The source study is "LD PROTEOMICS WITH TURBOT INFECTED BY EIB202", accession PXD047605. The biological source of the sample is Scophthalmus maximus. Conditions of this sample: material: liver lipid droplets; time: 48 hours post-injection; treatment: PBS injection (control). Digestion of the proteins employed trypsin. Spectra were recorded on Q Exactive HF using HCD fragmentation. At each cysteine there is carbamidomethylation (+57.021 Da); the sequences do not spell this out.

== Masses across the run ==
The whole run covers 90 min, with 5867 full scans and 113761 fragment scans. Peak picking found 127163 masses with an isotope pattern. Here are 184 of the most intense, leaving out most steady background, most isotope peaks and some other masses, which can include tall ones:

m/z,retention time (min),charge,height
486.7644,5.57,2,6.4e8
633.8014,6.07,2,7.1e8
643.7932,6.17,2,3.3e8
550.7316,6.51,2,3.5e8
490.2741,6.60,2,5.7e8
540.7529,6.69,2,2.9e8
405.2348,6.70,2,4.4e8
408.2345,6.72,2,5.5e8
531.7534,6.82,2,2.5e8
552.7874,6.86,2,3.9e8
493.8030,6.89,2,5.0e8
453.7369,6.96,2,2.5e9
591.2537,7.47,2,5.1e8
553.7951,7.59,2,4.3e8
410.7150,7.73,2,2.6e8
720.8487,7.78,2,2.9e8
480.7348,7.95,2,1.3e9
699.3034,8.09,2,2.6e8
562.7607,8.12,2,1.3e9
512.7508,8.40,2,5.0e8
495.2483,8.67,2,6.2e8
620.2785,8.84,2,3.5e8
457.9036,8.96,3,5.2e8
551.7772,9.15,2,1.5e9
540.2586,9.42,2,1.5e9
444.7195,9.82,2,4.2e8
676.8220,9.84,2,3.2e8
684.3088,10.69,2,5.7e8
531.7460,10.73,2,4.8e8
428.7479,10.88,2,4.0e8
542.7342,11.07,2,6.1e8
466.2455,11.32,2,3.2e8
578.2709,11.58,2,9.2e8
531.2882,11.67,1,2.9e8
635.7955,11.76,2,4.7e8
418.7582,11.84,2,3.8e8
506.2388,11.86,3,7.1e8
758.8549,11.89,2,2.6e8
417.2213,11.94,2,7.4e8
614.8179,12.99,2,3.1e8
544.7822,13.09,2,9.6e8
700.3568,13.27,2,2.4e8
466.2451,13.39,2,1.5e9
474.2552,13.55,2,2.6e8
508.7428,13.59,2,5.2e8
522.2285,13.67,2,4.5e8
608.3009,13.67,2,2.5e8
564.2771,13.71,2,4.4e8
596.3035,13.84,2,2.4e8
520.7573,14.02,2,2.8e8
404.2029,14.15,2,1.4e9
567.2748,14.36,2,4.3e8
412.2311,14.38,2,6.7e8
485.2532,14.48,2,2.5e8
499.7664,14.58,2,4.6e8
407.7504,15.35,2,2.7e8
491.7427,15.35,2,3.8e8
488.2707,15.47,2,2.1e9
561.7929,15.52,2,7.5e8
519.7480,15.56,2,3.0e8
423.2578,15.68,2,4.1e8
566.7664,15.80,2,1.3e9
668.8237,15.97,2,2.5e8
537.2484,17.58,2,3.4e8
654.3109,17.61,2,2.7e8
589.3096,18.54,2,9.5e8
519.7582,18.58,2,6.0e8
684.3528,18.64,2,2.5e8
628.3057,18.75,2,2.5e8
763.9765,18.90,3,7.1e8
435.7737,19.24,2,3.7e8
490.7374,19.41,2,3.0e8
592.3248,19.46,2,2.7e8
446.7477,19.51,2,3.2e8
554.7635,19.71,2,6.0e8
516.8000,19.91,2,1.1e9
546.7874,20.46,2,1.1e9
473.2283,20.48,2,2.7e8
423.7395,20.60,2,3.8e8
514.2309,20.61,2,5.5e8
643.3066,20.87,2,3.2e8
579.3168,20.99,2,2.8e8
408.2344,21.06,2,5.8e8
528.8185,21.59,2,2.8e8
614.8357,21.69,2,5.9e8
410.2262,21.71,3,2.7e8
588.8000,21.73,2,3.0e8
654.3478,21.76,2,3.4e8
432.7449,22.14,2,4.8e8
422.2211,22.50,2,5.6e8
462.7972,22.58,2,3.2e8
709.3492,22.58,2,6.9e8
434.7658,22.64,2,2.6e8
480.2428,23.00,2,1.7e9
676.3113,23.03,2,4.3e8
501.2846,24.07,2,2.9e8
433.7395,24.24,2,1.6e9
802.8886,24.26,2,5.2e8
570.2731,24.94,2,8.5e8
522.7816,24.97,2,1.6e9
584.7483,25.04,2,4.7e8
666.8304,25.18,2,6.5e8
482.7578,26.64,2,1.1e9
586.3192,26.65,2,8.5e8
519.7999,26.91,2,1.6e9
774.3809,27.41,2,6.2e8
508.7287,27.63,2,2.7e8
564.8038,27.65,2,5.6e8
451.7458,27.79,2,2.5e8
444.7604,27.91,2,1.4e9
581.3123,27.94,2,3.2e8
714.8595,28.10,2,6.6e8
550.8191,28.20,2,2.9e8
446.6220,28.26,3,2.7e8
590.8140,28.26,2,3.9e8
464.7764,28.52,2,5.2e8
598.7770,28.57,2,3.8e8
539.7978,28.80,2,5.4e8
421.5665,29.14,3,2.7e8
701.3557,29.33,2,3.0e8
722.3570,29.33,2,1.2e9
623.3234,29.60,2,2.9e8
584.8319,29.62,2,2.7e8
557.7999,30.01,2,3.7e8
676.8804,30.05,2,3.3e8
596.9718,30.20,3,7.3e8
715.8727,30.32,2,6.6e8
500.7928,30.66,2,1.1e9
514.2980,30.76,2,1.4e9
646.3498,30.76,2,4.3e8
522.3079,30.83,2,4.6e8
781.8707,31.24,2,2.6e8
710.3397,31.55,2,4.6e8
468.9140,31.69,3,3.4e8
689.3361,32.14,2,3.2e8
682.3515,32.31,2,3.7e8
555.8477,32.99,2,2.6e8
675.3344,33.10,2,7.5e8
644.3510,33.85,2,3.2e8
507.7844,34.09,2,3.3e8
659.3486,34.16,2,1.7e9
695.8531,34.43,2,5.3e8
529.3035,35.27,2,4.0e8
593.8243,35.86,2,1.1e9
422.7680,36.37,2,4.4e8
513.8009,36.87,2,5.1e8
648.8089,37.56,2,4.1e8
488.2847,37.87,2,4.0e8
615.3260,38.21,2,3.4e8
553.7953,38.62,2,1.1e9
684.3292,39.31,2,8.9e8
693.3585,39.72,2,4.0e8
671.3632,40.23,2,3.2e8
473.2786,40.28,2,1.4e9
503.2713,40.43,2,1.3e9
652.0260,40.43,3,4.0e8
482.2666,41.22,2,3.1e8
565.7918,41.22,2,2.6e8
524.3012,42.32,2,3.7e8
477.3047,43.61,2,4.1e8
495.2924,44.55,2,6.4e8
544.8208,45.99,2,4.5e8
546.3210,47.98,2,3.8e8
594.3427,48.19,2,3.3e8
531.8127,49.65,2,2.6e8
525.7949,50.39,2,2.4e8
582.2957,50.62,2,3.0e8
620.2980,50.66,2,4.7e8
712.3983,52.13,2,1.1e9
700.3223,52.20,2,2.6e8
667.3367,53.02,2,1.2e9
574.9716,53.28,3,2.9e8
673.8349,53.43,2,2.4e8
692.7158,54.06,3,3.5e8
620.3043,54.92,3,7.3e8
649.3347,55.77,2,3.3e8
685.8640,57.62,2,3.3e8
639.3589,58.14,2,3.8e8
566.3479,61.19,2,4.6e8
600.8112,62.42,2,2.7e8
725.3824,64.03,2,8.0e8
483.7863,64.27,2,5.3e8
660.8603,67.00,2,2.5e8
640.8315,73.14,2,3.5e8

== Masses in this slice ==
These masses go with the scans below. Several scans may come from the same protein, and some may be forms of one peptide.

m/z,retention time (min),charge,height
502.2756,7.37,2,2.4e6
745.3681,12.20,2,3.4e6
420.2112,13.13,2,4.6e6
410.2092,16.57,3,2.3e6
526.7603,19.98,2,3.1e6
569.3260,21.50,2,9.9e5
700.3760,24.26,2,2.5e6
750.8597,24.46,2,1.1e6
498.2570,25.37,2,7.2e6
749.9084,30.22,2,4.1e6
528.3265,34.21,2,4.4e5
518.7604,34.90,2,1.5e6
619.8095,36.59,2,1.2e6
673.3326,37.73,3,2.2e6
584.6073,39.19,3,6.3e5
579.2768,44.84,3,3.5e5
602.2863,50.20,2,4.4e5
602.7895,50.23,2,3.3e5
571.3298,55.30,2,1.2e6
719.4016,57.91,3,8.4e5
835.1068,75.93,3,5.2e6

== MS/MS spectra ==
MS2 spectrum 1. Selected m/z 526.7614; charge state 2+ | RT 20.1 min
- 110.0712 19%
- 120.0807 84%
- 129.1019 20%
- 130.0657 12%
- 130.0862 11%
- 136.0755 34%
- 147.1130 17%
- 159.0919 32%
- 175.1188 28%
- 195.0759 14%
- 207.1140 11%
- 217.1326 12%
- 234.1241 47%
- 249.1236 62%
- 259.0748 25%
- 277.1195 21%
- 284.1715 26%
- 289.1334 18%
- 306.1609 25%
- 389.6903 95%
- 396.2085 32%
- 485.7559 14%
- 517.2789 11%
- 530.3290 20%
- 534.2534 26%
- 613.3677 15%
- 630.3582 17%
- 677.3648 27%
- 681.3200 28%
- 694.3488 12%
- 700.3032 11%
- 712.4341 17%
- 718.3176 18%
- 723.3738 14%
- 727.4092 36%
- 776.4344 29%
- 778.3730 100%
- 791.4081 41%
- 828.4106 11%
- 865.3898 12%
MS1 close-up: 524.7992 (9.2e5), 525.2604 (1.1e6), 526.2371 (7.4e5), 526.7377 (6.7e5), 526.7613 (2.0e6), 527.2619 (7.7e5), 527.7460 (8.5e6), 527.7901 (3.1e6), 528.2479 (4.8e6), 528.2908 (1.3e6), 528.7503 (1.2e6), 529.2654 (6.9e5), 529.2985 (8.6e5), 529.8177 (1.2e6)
Explained peaks:
mz,ion
175.12,y1 +R
530.33,y4 +ELI
677.36,y5 +M(ox)
776.43,y6 +V
613.37,y5-64
712.43,y6-64
259.07,b2-18
Top candidate: EM(ox)VM(ox)ELIR
How sure: 90%
Protein: K Homology domain-containing protein (F2P81_000204, A0A6A4TV76)

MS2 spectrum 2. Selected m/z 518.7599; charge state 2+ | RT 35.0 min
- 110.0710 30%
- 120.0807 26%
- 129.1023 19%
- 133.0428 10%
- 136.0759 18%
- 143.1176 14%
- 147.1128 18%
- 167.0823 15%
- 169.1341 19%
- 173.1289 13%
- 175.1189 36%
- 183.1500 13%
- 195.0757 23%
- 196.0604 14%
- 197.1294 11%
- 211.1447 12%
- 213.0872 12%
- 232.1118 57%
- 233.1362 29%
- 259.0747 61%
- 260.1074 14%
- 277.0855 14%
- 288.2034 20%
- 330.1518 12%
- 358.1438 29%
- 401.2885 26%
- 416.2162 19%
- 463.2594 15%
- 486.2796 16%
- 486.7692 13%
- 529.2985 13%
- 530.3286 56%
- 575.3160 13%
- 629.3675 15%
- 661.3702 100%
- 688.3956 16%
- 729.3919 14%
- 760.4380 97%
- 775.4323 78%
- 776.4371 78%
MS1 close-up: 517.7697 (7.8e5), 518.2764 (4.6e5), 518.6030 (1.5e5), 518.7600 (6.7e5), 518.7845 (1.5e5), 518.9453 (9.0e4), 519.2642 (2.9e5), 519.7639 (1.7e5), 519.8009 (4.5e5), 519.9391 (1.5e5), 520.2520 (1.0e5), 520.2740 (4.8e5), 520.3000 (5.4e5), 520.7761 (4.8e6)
Against scan 1, this peptide measures about 16.00 Da lighter. The peaks in common include that scan's y1 and y4. Moved by the same mass: that scan's y5 to 661.37, y6 to 760.44.
Explained peaks:
mz,ion
175.12,y1 +R
288.20,y2 +I
401.29,y3 +L
530.33,y4 +E
661.37,y5 +M
760.44,y6 +V
277.09,b2 +EM(ox)
213.09,b2-64
259.07,b2-18
358.14,b3-18
Top candidate: EM(ox)VMELIR
How sure: 99%
Protein: K Homology domain-containing protein (F2P81_000204, A0A6A4TV76)

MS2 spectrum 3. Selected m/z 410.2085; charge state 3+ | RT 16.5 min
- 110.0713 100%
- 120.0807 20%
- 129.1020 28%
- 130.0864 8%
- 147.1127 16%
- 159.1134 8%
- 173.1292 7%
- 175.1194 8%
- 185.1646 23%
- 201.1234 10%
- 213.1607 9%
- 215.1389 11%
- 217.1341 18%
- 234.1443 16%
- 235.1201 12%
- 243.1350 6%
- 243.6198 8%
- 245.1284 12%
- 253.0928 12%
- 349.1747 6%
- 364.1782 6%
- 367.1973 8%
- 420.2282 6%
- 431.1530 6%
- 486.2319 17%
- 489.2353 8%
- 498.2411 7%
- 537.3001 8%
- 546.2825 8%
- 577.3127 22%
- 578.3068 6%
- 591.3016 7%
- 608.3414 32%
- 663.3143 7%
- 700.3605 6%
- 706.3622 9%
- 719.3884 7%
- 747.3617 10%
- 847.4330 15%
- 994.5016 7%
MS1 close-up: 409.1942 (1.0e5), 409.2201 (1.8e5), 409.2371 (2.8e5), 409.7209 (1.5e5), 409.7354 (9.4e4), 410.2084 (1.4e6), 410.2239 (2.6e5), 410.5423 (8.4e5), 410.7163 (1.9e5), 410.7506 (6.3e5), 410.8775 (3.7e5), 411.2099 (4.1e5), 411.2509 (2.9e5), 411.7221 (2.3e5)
Explained peaks:
mz,ion
147.11,y1 +K
234.14,y2 +S
349.17,y3 +D
486.23,y4 +H
243.62,y4^2
700.36,y6 +TL
847.43,y7 +F
994.50,y8 +F
546.28,y9^2 +P
235.12,b2 +HP
498.24,b8^2
129.10,y1-18
130.09,y1-17
364.18,b3-18
489.24,b8-18^2
215.14,int(TL)
217.13,int(PF-28)
245.13,int(PF)
253.09,int(HD)
110.07,imm H
120.08,imm F
Top candidate: HPFFTLHDSK
How sure: 99%
Protein: mitogen-activated protein kinase kinase (F2P81_015051, A0A6A4SNU5)

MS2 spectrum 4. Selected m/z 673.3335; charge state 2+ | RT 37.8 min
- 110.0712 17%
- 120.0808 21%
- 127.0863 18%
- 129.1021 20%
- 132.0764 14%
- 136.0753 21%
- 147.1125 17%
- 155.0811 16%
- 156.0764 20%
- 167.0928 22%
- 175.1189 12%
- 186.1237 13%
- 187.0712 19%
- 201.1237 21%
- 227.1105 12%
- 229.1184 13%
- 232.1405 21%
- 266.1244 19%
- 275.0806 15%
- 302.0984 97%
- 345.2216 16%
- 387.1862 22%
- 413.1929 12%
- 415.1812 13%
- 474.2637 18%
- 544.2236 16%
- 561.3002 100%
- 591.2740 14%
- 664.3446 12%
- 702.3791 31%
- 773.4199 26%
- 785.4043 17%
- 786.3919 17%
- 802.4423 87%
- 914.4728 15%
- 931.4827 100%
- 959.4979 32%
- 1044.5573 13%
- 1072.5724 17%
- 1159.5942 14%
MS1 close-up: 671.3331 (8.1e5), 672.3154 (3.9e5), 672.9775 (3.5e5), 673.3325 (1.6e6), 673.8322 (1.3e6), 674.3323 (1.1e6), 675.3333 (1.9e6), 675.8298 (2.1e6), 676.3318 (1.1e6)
Explained peaks:
mz,ion
175.12,y1 +R
232.14,y2 +G
345.22,y3 +L
474.26,y4 +E
561.30,y5 +S
802.44,y7 +QI
931.48,y8 +E
1044.56,y9 +L
1159.59,y10 +D
187.07,b2 +AD
302.10,b3 +D
415.18,b4 +L
544.22,b5 +E
387.19,a4
201.12,int(IS)
229.12,int(DL)
Top candidate: ADDLEQISELGR
How sure: 99%
Protein: mitogen-activated protein kinase kinase (F2P81_015051, A0A6A4SNU5)

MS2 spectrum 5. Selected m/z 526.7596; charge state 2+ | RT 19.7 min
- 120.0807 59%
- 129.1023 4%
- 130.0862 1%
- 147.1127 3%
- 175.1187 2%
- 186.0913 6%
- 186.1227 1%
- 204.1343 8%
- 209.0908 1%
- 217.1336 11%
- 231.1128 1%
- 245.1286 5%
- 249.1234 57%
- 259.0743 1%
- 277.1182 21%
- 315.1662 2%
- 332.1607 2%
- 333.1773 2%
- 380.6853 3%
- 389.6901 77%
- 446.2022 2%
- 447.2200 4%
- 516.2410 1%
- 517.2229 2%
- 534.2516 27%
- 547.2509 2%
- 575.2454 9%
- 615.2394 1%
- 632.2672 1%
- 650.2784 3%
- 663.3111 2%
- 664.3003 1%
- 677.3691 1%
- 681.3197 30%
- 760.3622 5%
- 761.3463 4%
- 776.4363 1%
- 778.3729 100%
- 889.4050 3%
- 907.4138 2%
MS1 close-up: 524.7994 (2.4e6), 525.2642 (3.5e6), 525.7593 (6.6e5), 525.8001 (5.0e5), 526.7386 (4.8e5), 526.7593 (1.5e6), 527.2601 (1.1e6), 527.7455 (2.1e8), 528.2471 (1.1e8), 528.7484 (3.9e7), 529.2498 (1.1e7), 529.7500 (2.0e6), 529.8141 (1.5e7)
Same precursor as scan 1 and at about the same time. The peaks in common include scan 1's y1, y5 and y6.
Explained peaks:
mz,ion
175.12,y1 +R
677.37,y5
776.44,y6 +V
259.07,b2-18
Top candidate: EM(ox)VM(ox)ELIR
How sure: 70%
Protein: K Homology domain-containing protein (F2P81_000204, A0A6A4TV76), if the peptide is right
Probable second peptide in the scan: FEPFSNEGK (2+), giving y1 147.11, y2 204.13, b2 277.12, y3 333.18, y4 447.22, y5 534.25, y6 681.32, y7 778.37, y8 907.41

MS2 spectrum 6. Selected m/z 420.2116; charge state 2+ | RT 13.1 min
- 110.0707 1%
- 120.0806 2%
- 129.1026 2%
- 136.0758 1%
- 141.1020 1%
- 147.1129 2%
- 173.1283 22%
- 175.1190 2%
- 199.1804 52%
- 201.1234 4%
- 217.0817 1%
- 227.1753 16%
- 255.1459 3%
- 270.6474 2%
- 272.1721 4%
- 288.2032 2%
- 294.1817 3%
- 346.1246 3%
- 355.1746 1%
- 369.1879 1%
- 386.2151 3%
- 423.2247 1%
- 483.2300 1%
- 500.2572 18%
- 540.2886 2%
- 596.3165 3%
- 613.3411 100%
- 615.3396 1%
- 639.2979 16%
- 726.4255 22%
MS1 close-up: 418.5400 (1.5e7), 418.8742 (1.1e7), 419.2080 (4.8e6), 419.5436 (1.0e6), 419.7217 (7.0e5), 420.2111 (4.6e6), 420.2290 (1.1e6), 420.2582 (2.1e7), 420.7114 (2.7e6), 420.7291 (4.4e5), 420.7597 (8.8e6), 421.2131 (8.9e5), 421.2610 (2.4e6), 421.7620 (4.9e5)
Explained peaks:
mz,ion
147.11,y1 +K
294.18,y2 +F
423.22,y3 +E
639.30,y5 +SE
201.12,b2 +SL
129.10,y1-18
173.13,a2
120.08,imm F
Top candidate: SLSEEFK
How sure: 95%
Protein: K Homology domain-containing protein (F2P81_000204, A0A6A4TV76)

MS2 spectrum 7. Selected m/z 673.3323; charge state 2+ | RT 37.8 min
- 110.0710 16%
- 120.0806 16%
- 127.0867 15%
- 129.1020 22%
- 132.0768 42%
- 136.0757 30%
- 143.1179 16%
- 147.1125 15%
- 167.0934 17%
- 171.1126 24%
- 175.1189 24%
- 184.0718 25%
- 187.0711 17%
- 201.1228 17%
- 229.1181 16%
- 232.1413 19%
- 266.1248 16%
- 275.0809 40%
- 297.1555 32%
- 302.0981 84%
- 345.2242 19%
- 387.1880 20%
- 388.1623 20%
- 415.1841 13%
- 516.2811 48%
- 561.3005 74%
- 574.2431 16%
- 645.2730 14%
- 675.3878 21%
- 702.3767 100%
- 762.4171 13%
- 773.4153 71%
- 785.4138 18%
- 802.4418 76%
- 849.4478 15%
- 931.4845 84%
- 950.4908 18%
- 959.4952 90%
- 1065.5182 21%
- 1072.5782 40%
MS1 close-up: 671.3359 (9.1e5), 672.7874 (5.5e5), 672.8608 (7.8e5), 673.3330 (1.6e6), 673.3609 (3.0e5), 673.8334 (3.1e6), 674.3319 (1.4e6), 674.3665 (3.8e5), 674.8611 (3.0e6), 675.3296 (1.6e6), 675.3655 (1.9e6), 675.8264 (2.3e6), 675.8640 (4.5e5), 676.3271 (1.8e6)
Same precursor as scan 4 and at about the same time. The peaks in common include that scan's b3, b4, y1, y2, y3, y5, y7 and y8.
Explained peaks:
mz,ion
175.12,y1 +R
232.14,y2 +G
345.22,y3 +L
561.30,y5 +SE
802.44,y7 +QI
931.48,y8 +E
187.07,b2 +AD
302.10,b3 +D
415.18,b4 +L
785.41,y7-17
387.19,a4
Top candidate: ADDLEQISELGR
How sure: 99%
Protein: mitogen-activated protein kinase kinase (F2P81_015051, A0A6A4SNU5)

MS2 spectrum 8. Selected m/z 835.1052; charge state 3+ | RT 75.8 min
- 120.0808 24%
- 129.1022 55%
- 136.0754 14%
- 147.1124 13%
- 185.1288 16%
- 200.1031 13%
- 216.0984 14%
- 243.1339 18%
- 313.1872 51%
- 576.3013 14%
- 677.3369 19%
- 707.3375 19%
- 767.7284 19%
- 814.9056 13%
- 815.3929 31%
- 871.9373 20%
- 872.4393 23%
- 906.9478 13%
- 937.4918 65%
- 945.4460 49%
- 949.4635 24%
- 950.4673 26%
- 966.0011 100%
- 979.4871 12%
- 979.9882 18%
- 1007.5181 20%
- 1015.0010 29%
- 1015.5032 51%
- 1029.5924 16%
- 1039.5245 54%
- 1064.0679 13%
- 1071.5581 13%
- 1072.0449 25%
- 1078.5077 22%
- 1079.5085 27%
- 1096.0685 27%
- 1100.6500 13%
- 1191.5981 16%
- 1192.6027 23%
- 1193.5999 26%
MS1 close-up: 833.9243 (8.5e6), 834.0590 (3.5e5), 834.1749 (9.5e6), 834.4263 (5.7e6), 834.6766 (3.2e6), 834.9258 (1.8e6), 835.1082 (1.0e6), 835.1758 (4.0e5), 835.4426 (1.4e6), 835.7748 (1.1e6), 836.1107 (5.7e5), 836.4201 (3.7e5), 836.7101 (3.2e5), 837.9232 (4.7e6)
Explained peaks:
mz,ion
1029.59,y9
1100.65,y10 +A
937.49,y17^2
966.00,y18^2 +G
1039.52,y19^2 +M(ox)
1096.07,y20^2 +I
185.13,b2 +IA
313.19,b3 +Q
1007.52,y19-64^2
1064.07,y20-64^2
Top candidate: IAQIM(ox)GPPDQAQHAAEIISDLLR
How sure: 90%
Protein: K Homology domain-containing protein (F2P81_000204, A0A6A4TV76)

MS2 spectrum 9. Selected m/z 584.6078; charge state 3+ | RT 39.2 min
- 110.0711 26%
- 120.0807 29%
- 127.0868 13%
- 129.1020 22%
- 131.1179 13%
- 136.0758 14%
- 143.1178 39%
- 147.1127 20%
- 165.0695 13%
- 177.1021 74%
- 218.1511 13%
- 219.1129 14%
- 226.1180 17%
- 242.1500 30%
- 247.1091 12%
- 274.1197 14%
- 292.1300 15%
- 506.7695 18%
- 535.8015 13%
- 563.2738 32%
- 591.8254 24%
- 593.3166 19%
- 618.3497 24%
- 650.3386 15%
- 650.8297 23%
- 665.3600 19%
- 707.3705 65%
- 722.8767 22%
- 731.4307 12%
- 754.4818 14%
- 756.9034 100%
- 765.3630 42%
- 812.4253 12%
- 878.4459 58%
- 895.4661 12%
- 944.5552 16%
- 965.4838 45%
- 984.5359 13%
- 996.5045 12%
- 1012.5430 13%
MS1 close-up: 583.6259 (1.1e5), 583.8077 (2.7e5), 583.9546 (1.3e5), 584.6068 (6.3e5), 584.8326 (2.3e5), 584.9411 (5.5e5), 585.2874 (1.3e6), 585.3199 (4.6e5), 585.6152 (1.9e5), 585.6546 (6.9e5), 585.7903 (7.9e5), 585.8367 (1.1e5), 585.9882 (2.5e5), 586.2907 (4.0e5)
Explained peaks:
mz,ion
147.11,y1 +K
218.15,y2 +A
618.35,y6
731.43,y7 +L
1012.54,y10 +SGH
506.77,y10^2
591.83,y12^2 +GI
665.36,y13^2 +F
722.88,y14^2 +D
129.10,y1-18
563.27,p-64^3
110.07,imm H
120.08,imm F
Top candidate: M(ox)CDFGISGHLVDSVAK
How sure: 99%
Protein: mitogen-activated protein kinase kinase (F2P81_015051, A0A6A4SNU5)

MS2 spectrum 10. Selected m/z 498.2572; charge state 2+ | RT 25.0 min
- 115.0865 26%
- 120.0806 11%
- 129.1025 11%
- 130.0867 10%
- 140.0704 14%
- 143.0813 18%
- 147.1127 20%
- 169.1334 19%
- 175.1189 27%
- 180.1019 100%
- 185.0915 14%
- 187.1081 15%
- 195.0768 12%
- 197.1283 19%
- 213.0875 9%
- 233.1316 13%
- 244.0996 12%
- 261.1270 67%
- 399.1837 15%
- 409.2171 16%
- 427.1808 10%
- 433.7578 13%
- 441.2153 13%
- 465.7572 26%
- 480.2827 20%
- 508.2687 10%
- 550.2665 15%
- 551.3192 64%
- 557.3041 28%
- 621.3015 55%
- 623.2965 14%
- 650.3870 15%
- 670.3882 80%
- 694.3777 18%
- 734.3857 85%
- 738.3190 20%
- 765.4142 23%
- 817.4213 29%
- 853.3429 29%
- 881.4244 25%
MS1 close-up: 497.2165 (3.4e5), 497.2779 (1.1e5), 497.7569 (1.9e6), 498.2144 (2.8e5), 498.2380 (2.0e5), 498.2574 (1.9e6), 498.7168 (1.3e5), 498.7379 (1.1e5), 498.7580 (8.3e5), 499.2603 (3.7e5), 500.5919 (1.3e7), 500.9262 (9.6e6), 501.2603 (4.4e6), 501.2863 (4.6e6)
Explained peaks:
mz,ion
147.11,y1 +K
480.28,y4 +SFV
551.32,y5 +A
650.39,y6 +V
765.41,y7 +D
129.10,y1-18
130.09,y1-17
213.09,b2-18
427.18,b4-18
120.08,imm F
Top candidate: ETDVASFVK
How sure: 99%
Protein: mitogen-activated protein kinase kinase (F2P81_015051, A0A6A4SNU5)
Probable second peptide in the scan: IM(ox)IAM(ox)LDR (2+), giving y1 175.12, b2 261.13, y4 550.27, y5 621.30, y6 734.39, y7 881.42

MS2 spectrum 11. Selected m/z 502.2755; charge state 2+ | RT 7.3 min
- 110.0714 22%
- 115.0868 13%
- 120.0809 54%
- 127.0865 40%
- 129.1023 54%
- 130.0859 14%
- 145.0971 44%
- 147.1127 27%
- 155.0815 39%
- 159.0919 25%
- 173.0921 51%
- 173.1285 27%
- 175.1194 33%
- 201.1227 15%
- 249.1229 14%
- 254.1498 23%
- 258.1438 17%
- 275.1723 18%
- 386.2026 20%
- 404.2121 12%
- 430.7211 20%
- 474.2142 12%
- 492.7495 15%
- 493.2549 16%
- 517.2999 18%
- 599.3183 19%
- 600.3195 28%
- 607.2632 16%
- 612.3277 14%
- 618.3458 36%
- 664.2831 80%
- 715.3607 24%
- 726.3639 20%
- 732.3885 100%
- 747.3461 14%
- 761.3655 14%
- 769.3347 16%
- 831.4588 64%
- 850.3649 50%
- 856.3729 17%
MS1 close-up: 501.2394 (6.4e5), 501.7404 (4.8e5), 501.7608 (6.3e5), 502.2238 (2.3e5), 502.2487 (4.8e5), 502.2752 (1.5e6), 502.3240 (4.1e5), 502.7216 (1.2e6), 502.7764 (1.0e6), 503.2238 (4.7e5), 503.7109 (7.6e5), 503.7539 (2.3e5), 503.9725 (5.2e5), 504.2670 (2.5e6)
Explained peaks:
mz,ion
147.11,y1 +K
275.17,y2 +Q
404.21,y3 +E
517.30,y4 +L
618.35,y5 +T
732.39,y6 +N
831.46,y7 +V
173.09,b2 +AT
386.20,b4 +VN
129.10,y1-18
130.09,y1-17
258.14,y2-17
715.36,y6-17
155.08,b2-18
254.15,b3-18
145.10,a2
173.13,int(TV-28)
201.12,int(TV)
Top candidate: ATVNTLEQK
How sure: 99%
Protein: mitogen-activated protein kinase kinase (F2P81_015051, A0A6A4SNU5)

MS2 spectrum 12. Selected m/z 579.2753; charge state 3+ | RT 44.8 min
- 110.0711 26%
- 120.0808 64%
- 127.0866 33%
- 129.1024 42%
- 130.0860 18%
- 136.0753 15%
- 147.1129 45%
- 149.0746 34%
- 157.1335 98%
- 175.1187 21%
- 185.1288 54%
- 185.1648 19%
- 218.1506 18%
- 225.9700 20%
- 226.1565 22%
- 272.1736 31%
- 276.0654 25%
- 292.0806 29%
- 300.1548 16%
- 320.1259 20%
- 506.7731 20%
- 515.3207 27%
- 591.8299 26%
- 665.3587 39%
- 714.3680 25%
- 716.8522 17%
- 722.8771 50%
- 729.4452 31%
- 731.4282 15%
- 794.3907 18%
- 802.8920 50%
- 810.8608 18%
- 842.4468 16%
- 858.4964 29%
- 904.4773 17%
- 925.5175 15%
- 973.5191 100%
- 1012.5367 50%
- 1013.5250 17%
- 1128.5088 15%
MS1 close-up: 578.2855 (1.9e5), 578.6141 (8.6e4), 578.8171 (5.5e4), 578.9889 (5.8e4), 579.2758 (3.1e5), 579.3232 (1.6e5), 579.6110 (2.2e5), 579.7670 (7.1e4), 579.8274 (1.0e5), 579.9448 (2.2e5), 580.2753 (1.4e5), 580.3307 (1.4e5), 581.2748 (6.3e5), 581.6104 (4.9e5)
Relative to scan 9, the neutral mass is about 16.00 Da lighter. Shared peaks include that scan's y1, y2, y7, y10, y10^2, y12^2, y13^2 and y14^2.
Explained peaks:
mz,ion
147.11,y1 +K
218.15,y2 +A
731.43,y7
925.52,y9 +GH
1012.54,y10 +S
506.77,y10^2
591.83,y12^2 +GI
665.36,y13^2 +F
722.88,y14^2 +D
802.89,y15^2 +C
292.08,b2 +MC
129.10,y1-18
130.09,y1-17
714.37,y14-17^2
794.39,y15-17^2
276.07,int(CD)
320.13,int(DFG)
110.07,imm H
120.08,imm F
Top candidate: MCDFGISGHLVDSVAK
How sure: 99%
Protein: mitogen-activated protein kinase kinase (F2P81_015051, A0A6A4SNU5)

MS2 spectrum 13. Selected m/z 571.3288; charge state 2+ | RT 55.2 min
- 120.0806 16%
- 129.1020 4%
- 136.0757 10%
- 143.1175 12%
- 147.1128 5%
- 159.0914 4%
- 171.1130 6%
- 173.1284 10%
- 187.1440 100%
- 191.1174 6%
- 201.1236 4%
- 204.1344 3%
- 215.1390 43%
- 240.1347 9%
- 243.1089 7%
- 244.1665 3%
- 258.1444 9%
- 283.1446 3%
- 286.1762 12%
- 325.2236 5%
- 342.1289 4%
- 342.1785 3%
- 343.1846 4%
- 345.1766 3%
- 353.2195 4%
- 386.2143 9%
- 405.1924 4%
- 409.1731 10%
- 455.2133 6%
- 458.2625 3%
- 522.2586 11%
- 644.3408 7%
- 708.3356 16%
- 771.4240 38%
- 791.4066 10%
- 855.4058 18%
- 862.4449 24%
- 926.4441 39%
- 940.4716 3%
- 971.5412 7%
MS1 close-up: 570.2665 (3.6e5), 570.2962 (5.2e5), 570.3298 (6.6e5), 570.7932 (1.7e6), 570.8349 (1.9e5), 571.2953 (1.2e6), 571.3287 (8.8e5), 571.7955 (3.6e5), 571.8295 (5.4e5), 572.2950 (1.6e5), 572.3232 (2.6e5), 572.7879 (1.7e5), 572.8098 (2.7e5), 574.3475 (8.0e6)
Explained peaks:
mz,ion
147.11,y1 +K
204.13,y2 +G
771.42,y7
386.21,y7^2
971.54,y9 +SI
171.11,b2 +GL
258.14,b3 +S
129.10,y1-18
240.13,b3-18
353.22,b4-18
143.12,a2
342.13,int(PED)
455.21,int(IPED)
Top candidate: GLSIPEDILGK
How sure: 99%
Protein: a variant or close relative of mitogen-activated protein kinase kinase (F2P81_015051, A0A6A4SNU5)

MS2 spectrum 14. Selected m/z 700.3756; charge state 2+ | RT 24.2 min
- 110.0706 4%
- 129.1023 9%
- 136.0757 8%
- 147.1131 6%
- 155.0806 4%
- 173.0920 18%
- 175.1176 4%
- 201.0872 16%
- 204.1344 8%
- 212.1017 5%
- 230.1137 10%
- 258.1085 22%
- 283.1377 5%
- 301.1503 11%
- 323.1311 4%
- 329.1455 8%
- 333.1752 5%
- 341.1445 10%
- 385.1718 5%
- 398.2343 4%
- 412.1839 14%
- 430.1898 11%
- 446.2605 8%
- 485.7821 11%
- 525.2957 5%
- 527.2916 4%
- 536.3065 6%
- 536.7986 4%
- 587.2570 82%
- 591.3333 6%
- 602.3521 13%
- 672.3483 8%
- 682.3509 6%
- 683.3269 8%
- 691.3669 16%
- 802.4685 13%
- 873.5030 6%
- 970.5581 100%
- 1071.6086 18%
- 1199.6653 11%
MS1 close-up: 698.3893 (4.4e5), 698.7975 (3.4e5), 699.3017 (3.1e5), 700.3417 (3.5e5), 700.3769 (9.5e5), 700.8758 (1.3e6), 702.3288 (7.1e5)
Explained peaks:
mz,ion
147.11,y1 +K
204.13,y2 +G
333.18,y3 +E
446.26,y4 +I
602.35,y6 +GV
802.47,y8 +TV
873.50,y9 +A
970.56,y10 +P
485.78,y10^2
1071.61,y11 +T
536.31,y11^2
1199.67,y13 +GA
201.09,b2 +AE
258.11,b3 +G
329.15,b4 +A
430.19,b5 +T
129.10,y1-18
591.33,y13-18^2
412.18,b5-18
173.09,a2
230.11,a3
301.15,a4
691.37,p-18^2
Top candidate: AEGATPATVGVIEGK
How sure: 99%
Protein: CCR4-NOT transcription complex subunit 4 (SMAX5B_009853, A0A2U9BV97)

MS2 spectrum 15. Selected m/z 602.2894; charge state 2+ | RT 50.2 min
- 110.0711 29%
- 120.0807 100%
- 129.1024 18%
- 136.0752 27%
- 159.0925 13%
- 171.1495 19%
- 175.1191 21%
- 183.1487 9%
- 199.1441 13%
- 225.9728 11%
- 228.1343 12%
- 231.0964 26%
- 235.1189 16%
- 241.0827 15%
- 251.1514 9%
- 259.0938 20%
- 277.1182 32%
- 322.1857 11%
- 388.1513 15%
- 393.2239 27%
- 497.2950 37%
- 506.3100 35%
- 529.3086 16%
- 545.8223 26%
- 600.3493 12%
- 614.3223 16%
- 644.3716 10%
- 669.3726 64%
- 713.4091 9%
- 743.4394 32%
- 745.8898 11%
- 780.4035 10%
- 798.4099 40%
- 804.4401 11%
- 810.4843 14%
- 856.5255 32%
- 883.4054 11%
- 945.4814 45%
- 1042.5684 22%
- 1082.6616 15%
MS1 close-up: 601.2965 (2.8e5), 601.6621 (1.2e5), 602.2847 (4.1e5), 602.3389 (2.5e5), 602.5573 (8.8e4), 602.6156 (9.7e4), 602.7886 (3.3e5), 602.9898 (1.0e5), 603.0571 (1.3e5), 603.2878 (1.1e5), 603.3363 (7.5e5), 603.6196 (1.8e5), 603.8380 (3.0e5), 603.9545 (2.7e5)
Explained peaks:
mz,ion
175.12,y1 +R
322.19,y2 +F
393.22,y3 +A
506.31,y4 +L
669.37,y5 +Y
798.41,y6 +E
945.48,y7 +F
259.09,b2 +EE
780.40,y6-18
241.08,b2-18
388.15,b3-18
231.10,a2
277.12,int(EF)
120.08,imm F
136.08,imm Y
Top candidate: EEFEYLAFR
How sure: 50%
Other contenders: EEFEYIAFR - 50%
Leucine and isoleucine cannot be told apart here.
Protein: Endoplasmic reticulum junction formation protein lunapark (lnpk, A0A8D2ZK68)

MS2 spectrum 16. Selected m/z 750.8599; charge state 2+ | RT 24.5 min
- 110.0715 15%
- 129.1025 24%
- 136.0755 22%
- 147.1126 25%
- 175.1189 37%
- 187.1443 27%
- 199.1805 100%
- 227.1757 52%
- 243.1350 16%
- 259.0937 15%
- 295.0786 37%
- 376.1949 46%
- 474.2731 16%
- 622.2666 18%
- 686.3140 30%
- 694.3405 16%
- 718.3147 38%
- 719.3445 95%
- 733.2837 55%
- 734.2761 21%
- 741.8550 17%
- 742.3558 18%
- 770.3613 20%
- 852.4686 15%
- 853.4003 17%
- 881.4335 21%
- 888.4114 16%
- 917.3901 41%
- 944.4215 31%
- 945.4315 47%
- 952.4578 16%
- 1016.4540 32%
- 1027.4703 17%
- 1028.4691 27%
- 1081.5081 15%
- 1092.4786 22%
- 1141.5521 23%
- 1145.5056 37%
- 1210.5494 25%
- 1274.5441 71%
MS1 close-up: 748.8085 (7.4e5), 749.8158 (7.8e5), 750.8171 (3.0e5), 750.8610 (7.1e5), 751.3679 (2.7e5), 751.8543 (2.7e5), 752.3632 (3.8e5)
Explained peaks:
mz,ion
147.11,y1 +K
770.36,y6
917.39,y7 +M(ox)
1016.45,y8 +V
1145.51,y9 +E
1274.54,y10 +E
227.18,b2 +IL
129.10,y1-18
952.46,y8-64
1081.51,y9-64
1210.55,y10-64
199.18,a2
741.86,p-18^2
742.36,p-17^2
136.08,imm Y
Top candidate: ILEEVM(ox)ETETYK
How sure: 99%
Protein: Endoplasmic reticulum junction formation protein lunapark (lnpk, A0A8D2ZK68)

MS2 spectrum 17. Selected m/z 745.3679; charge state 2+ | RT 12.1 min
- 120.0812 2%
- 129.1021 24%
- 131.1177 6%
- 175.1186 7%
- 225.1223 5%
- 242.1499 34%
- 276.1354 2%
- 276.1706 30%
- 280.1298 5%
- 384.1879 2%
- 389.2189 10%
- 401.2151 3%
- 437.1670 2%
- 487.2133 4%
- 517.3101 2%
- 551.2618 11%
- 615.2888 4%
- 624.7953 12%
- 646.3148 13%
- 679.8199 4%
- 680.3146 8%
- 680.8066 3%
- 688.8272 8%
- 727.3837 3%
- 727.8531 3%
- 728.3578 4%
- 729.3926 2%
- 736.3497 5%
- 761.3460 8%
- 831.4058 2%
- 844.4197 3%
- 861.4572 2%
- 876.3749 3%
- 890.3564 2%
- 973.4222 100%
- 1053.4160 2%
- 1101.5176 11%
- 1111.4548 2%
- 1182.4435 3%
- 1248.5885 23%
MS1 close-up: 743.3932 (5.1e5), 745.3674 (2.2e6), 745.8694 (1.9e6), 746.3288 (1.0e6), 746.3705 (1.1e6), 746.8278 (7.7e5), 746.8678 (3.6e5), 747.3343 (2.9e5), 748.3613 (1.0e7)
Explained peaks:
mz,ion
175.12,y1 +R
401.22,y3 +PE
646.31,y6 +GST
761.35,y7 +D
876.37,y8 +D
973.42,y9 +P
487.21,y9^2
1101.52,y10 +K
551.26,y10^2
1248.59,y11 +F
624.80,y11^2
688.83,y12^2 +Q
242.15,b2 +IQ
389.22,b3 +F
517.31,b4 +K
729.39,b6 +PD
844.42,b7 +D
384.19,y3-17
679.82,y12-18^2
680.31,y12-17^2
225.12,b2-17
276.14,int(QF)
276.17,int(FK)
120.08,imm F
Top candidate: IQFKPDDGSTPER
How sure: 99%
Protein: K Homology domain-containing protein (F2P81_000204, A0A6A4TV76)

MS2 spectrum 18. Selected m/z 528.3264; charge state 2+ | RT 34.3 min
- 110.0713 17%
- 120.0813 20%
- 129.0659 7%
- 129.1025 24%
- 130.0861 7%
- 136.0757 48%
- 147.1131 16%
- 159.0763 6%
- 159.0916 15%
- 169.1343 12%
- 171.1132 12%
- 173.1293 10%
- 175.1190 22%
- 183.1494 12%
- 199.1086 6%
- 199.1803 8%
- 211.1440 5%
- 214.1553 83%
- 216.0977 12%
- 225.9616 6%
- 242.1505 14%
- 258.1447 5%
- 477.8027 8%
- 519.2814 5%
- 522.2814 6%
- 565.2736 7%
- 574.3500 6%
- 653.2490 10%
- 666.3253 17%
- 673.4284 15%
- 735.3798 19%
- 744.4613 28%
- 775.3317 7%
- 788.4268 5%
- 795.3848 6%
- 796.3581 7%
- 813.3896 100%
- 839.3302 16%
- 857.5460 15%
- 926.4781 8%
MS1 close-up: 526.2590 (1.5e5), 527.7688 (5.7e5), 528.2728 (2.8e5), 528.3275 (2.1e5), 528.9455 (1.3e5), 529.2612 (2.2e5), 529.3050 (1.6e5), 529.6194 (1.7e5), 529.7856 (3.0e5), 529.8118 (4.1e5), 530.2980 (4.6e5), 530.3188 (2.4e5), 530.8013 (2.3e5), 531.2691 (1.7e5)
Explained peaks:
mz,ion
147.11,y1 +K
673.43,y7
744.46,y8 +A
857.55,y9 +I
477.80,y10^2 +P
199.11,b2 +TP
129.10,y1-18
130.09,y1-17
171.11,a2
Top candidate: TPIAVISAGVK
How sure: 99%
Protein: CCR4-NOT transcription complex subunit 4 (SMAX5B_009853, A0A2U9BV97)

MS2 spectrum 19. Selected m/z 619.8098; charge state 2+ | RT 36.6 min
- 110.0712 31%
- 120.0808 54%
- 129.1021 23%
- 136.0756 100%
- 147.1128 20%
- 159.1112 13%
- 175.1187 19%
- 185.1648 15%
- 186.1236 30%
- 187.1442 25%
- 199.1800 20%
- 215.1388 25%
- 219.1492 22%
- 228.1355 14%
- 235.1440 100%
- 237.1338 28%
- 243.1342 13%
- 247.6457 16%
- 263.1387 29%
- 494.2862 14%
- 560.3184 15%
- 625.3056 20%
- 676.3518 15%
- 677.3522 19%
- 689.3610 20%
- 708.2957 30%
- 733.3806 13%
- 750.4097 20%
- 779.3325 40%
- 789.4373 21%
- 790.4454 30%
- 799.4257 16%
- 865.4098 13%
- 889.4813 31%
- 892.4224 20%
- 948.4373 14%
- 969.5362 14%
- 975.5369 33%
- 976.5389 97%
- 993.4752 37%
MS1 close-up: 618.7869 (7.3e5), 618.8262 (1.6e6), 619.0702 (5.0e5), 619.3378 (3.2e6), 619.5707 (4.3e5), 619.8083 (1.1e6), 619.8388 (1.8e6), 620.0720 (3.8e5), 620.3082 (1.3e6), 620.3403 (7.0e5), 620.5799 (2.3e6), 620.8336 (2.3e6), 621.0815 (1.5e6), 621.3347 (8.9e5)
Explained peaks:
mz,ion
175.12,y1 +R
865.41,y7
199.18,a2
Top candidate: LLM(ox)DLDISM(ox)R
How sure: 60%
Protein: mitogen-activated protein kinase kinase (F2P81_015051, A0A6A4SNU5), if the peptide is right

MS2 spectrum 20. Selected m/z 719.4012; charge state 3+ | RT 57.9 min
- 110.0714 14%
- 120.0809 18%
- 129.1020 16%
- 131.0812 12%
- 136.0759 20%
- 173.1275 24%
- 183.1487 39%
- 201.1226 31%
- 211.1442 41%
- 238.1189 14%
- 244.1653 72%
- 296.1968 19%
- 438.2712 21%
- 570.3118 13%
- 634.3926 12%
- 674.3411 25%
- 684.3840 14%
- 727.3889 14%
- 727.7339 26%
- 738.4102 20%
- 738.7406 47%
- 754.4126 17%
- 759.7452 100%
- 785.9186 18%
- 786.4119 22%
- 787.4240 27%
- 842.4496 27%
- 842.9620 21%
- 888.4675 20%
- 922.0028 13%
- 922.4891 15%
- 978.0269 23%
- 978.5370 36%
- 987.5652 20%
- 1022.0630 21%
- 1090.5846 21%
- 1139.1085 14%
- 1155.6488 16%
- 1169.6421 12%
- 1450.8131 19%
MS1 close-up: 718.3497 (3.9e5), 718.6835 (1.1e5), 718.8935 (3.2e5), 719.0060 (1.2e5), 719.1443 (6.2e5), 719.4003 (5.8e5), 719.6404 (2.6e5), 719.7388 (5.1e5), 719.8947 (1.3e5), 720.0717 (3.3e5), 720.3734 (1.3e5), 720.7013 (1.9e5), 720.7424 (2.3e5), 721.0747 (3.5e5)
Explained peaks:
mz,ion
244.17,y2 +PK
674.34,y6
787.42,y7 +L
888.47,y8 +T
1169.64,y11 +PAL
1450.81,y14 +PIA
842.96,y16^2 +PH
922.00,y18^2 +AS
978.54,y19^2 +L
1022.06,y20^2 +S
201.12,b2 +LS
987.57,b10
1155.65,b12 +PA
129.10,y1-18
785.92,y15-17^2
296.20,b3-18
173.13,a2
183.15,int(PI-28)
211.14,int(PI)
110.07,imm H
Top candidate: LSLASPHPIAPALTLESVDPK
How sure: 99%
Protein: CCR4-NOT transcription complex subunit 4 (SMAX5B_009853, A0A2U9BV97)

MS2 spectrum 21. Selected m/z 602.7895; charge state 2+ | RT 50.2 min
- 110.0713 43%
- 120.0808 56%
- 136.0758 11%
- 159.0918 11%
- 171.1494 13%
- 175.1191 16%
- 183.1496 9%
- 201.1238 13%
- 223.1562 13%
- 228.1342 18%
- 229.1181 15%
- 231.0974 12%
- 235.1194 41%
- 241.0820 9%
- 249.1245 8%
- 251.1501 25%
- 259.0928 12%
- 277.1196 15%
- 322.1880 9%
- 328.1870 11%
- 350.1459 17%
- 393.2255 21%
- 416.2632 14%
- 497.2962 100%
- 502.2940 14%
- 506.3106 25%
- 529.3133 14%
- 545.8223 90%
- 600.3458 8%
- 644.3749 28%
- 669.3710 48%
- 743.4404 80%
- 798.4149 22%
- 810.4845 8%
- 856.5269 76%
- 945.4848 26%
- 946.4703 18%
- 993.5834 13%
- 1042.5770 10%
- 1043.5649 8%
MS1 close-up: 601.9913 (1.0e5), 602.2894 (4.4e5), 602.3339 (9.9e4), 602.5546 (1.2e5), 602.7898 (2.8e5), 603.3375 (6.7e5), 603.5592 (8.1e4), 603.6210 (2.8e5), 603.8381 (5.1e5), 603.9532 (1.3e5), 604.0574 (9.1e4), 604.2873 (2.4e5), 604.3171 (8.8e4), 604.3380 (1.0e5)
Explained peaks:
mz,ion
175.12,y1 +R
322.19,y2 +F
393.23,y3 +A
506.31,y4 +L
669.37,y5 +Y
798.41,y6 +E
945.48,y7 +F
259.09,b2 +EE
241.08,b2-18
231.10,a2
120.08,imm F
136.08,imm Y
Top candidate: EEFEYLAFR at M+1
How sure: 50%
Other contenders: EEFEYIAFR at M+1 - 50%
Leucine and isoleucine cannot be told apart here.
Protein: Endoplasmic reticulum junction formation protein lunapark (lnpk, A0A8D2ZK68)

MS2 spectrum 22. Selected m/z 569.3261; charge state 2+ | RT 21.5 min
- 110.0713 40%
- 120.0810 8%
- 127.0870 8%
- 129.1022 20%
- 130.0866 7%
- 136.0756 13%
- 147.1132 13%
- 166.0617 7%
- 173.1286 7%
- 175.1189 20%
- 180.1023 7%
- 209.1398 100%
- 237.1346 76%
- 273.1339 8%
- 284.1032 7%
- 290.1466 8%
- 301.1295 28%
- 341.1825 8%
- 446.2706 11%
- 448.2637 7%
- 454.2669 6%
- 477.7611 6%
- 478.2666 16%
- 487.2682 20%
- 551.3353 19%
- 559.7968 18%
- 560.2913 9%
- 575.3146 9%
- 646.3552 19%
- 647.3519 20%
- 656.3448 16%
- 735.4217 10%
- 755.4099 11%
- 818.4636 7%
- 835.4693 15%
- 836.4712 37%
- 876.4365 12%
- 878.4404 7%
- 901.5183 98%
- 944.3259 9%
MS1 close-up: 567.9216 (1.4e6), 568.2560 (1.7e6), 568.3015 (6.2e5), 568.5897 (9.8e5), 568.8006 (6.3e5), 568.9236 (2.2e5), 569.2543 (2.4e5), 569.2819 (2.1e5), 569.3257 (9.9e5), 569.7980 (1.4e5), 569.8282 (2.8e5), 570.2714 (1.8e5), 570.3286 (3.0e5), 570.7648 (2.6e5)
Explained peaks:
mz,ion
147.11,y1 +K
448.26,y4 +MAV
901.52,y9
237.13,b2 +HV
129.10,y1-18
130.09,y1-17
487.27,b10-18^2
209.14,a2
341.18,int(VPSG)
454.27,int(PSGVI)
110.07,imm H
Top candidate: HVPSGVIMAVK
How sure: 90%
Protein: mitogen-activated protein kinase kinase (F2P81_015051, A0A6A4SNU5)

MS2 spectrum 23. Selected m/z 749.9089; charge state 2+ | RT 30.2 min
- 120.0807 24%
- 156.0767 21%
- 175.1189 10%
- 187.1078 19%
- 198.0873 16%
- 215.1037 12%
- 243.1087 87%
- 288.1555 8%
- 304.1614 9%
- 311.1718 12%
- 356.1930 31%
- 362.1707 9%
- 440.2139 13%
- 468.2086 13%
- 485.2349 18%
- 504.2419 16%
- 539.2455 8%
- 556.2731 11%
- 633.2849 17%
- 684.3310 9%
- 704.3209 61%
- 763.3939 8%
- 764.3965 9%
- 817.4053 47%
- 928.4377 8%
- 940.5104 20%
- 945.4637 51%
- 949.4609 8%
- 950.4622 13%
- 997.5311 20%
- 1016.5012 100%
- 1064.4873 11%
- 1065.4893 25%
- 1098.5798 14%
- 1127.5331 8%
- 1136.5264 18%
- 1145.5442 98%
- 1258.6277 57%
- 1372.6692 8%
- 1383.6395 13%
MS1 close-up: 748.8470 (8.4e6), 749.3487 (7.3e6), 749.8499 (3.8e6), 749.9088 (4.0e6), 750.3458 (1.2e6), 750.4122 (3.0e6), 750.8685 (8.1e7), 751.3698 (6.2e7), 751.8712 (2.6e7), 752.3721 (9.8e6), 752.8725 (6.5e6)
Explained peaks:
mz,ion
940.51,y9
997.53,y10 +G
1098.58,y11 +T
187.11,b2 +SV
288.16,b3 +T
Top candidate: SVTLTGPPESIQAAK
How sure: 90%
Protein: K Homology domain-containing protein (F2P81_000204, A0A6A4TV76)

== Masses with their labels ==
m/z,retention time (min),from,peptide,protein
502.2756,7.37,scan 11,ATVNTLEQK,mitogen-activated protein kinase kinase (A0A6A4SNU5)
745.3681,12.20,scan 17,IQFKPDDGSTPER,K Homology domain-containing protein (A0A6A4TV76)
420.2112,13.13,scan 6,SLSEEFK,K Homology domain-containing protein (A0A6A4TV76)
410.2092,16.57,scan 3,HPFFTLHDSK,mitogen-activated protein kinase kinase (A0A6A4SNU5)
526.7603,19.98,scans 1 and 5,EM(ox)VM(ox)ELIR,K Homology domain-containing protein (A0A6A4TV76)
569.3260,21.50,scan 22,HVPSGVIMAVK,mitogen-activated protein kinase kinase (A0A6A4SNU5)
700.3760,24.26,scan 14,AEGATPATVGVIEGK,CCR4-NOT transcription complex subunit 4 (A0A2U9BV97)
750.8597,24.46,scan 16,ILEEVM(ox)ETETYK,lnpk
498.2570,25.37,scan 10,ETDVASFVK,mitogen-activated protein kinase kinase (A0A6A4SNU5)
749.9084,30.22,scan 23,SVTLTGPPESIQAAK,K Homology domain-containing protein (A0A6A4TV76)
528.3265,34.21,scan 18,TPIAVISAGVK,CCR4-NOT transcription complex subunit 4 (A0A2U9BV97)
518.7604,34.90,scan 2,EM(ox)VMELIR,K Homology domain-containing protein (A0A6A4TV76)
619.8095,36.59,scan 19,LLM(ox)DLDISM(ox)R (uncertain),"mitogen-activated protein kinase kinase (A0A6A4SNU5), if the peptide is right"
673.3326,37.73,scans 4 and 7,ADDLEQISELGR,mitogen-activated protein kinase kinase (A0A6A4SNU5)
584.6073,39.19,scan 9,M(ox)CDFGISGHLVDSVAK,mitogen-activated protein kinase kinase (A0A6A4SNU5)
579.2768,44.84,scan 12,MCDFGISGHLVDSVAK,mitogen-activated protein kinase kinase (A0A6A4SNU5)
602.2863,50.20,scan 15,EEFEYLAFR (I or L uncertain),lnpk
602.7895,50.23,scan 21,EEFEYLAFR at M+1 (I or L uncertain),lnpk
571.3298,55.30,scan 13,GLSIPEDILGK,a variant or close relative of mitogen-activated protein kinase kinase (A0A6A4SNU5)
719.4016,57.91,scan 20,LSLASPHPIAPALTLESVDPK,CCR4-NOT transcription complex subunit 4 (A0A2U9BV97)
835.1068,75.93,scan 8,IAQIM(ox)GPPDQAQHAAEIISDLLR,K Homology domain-containing protein (A0A6A4TV76)

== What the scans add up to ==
- Scans 1, 2, 6, 8, 17 and 23: 5 peptides of K Homology domain-containing protein (F2P81_000204, A0A6A4TV76). These scans cover residues 88-94, 135-149, 237-244 and 313-348 of its 814 residues. Scan 5 may belong here too.
- Scans 3, 4, 7, 9, 10, 11, 12, 13 and 22: 7 peptides of mitogen-activated protein kinase kinase (F2P81_015051, A0A6A4SNU5) or of its close relatives. Scan 19 may belong here too.
- Scans 14, 18 and 20: 3 peptides of CCR4-NOT transcription complex subunit 4 (SMAX5B_009853, A0A2U9BV97). These scans cover residues 77-91, 175-185 and 664-684 of its 1494 residues.
- Scans 15, 16 and 21: 2 peptides of Endoplasmic reticulum junction formation protein lunapark (lnpk, A0A8D2ZK68). These scans cover residues 119-130 and 288-296 of its 464 residues.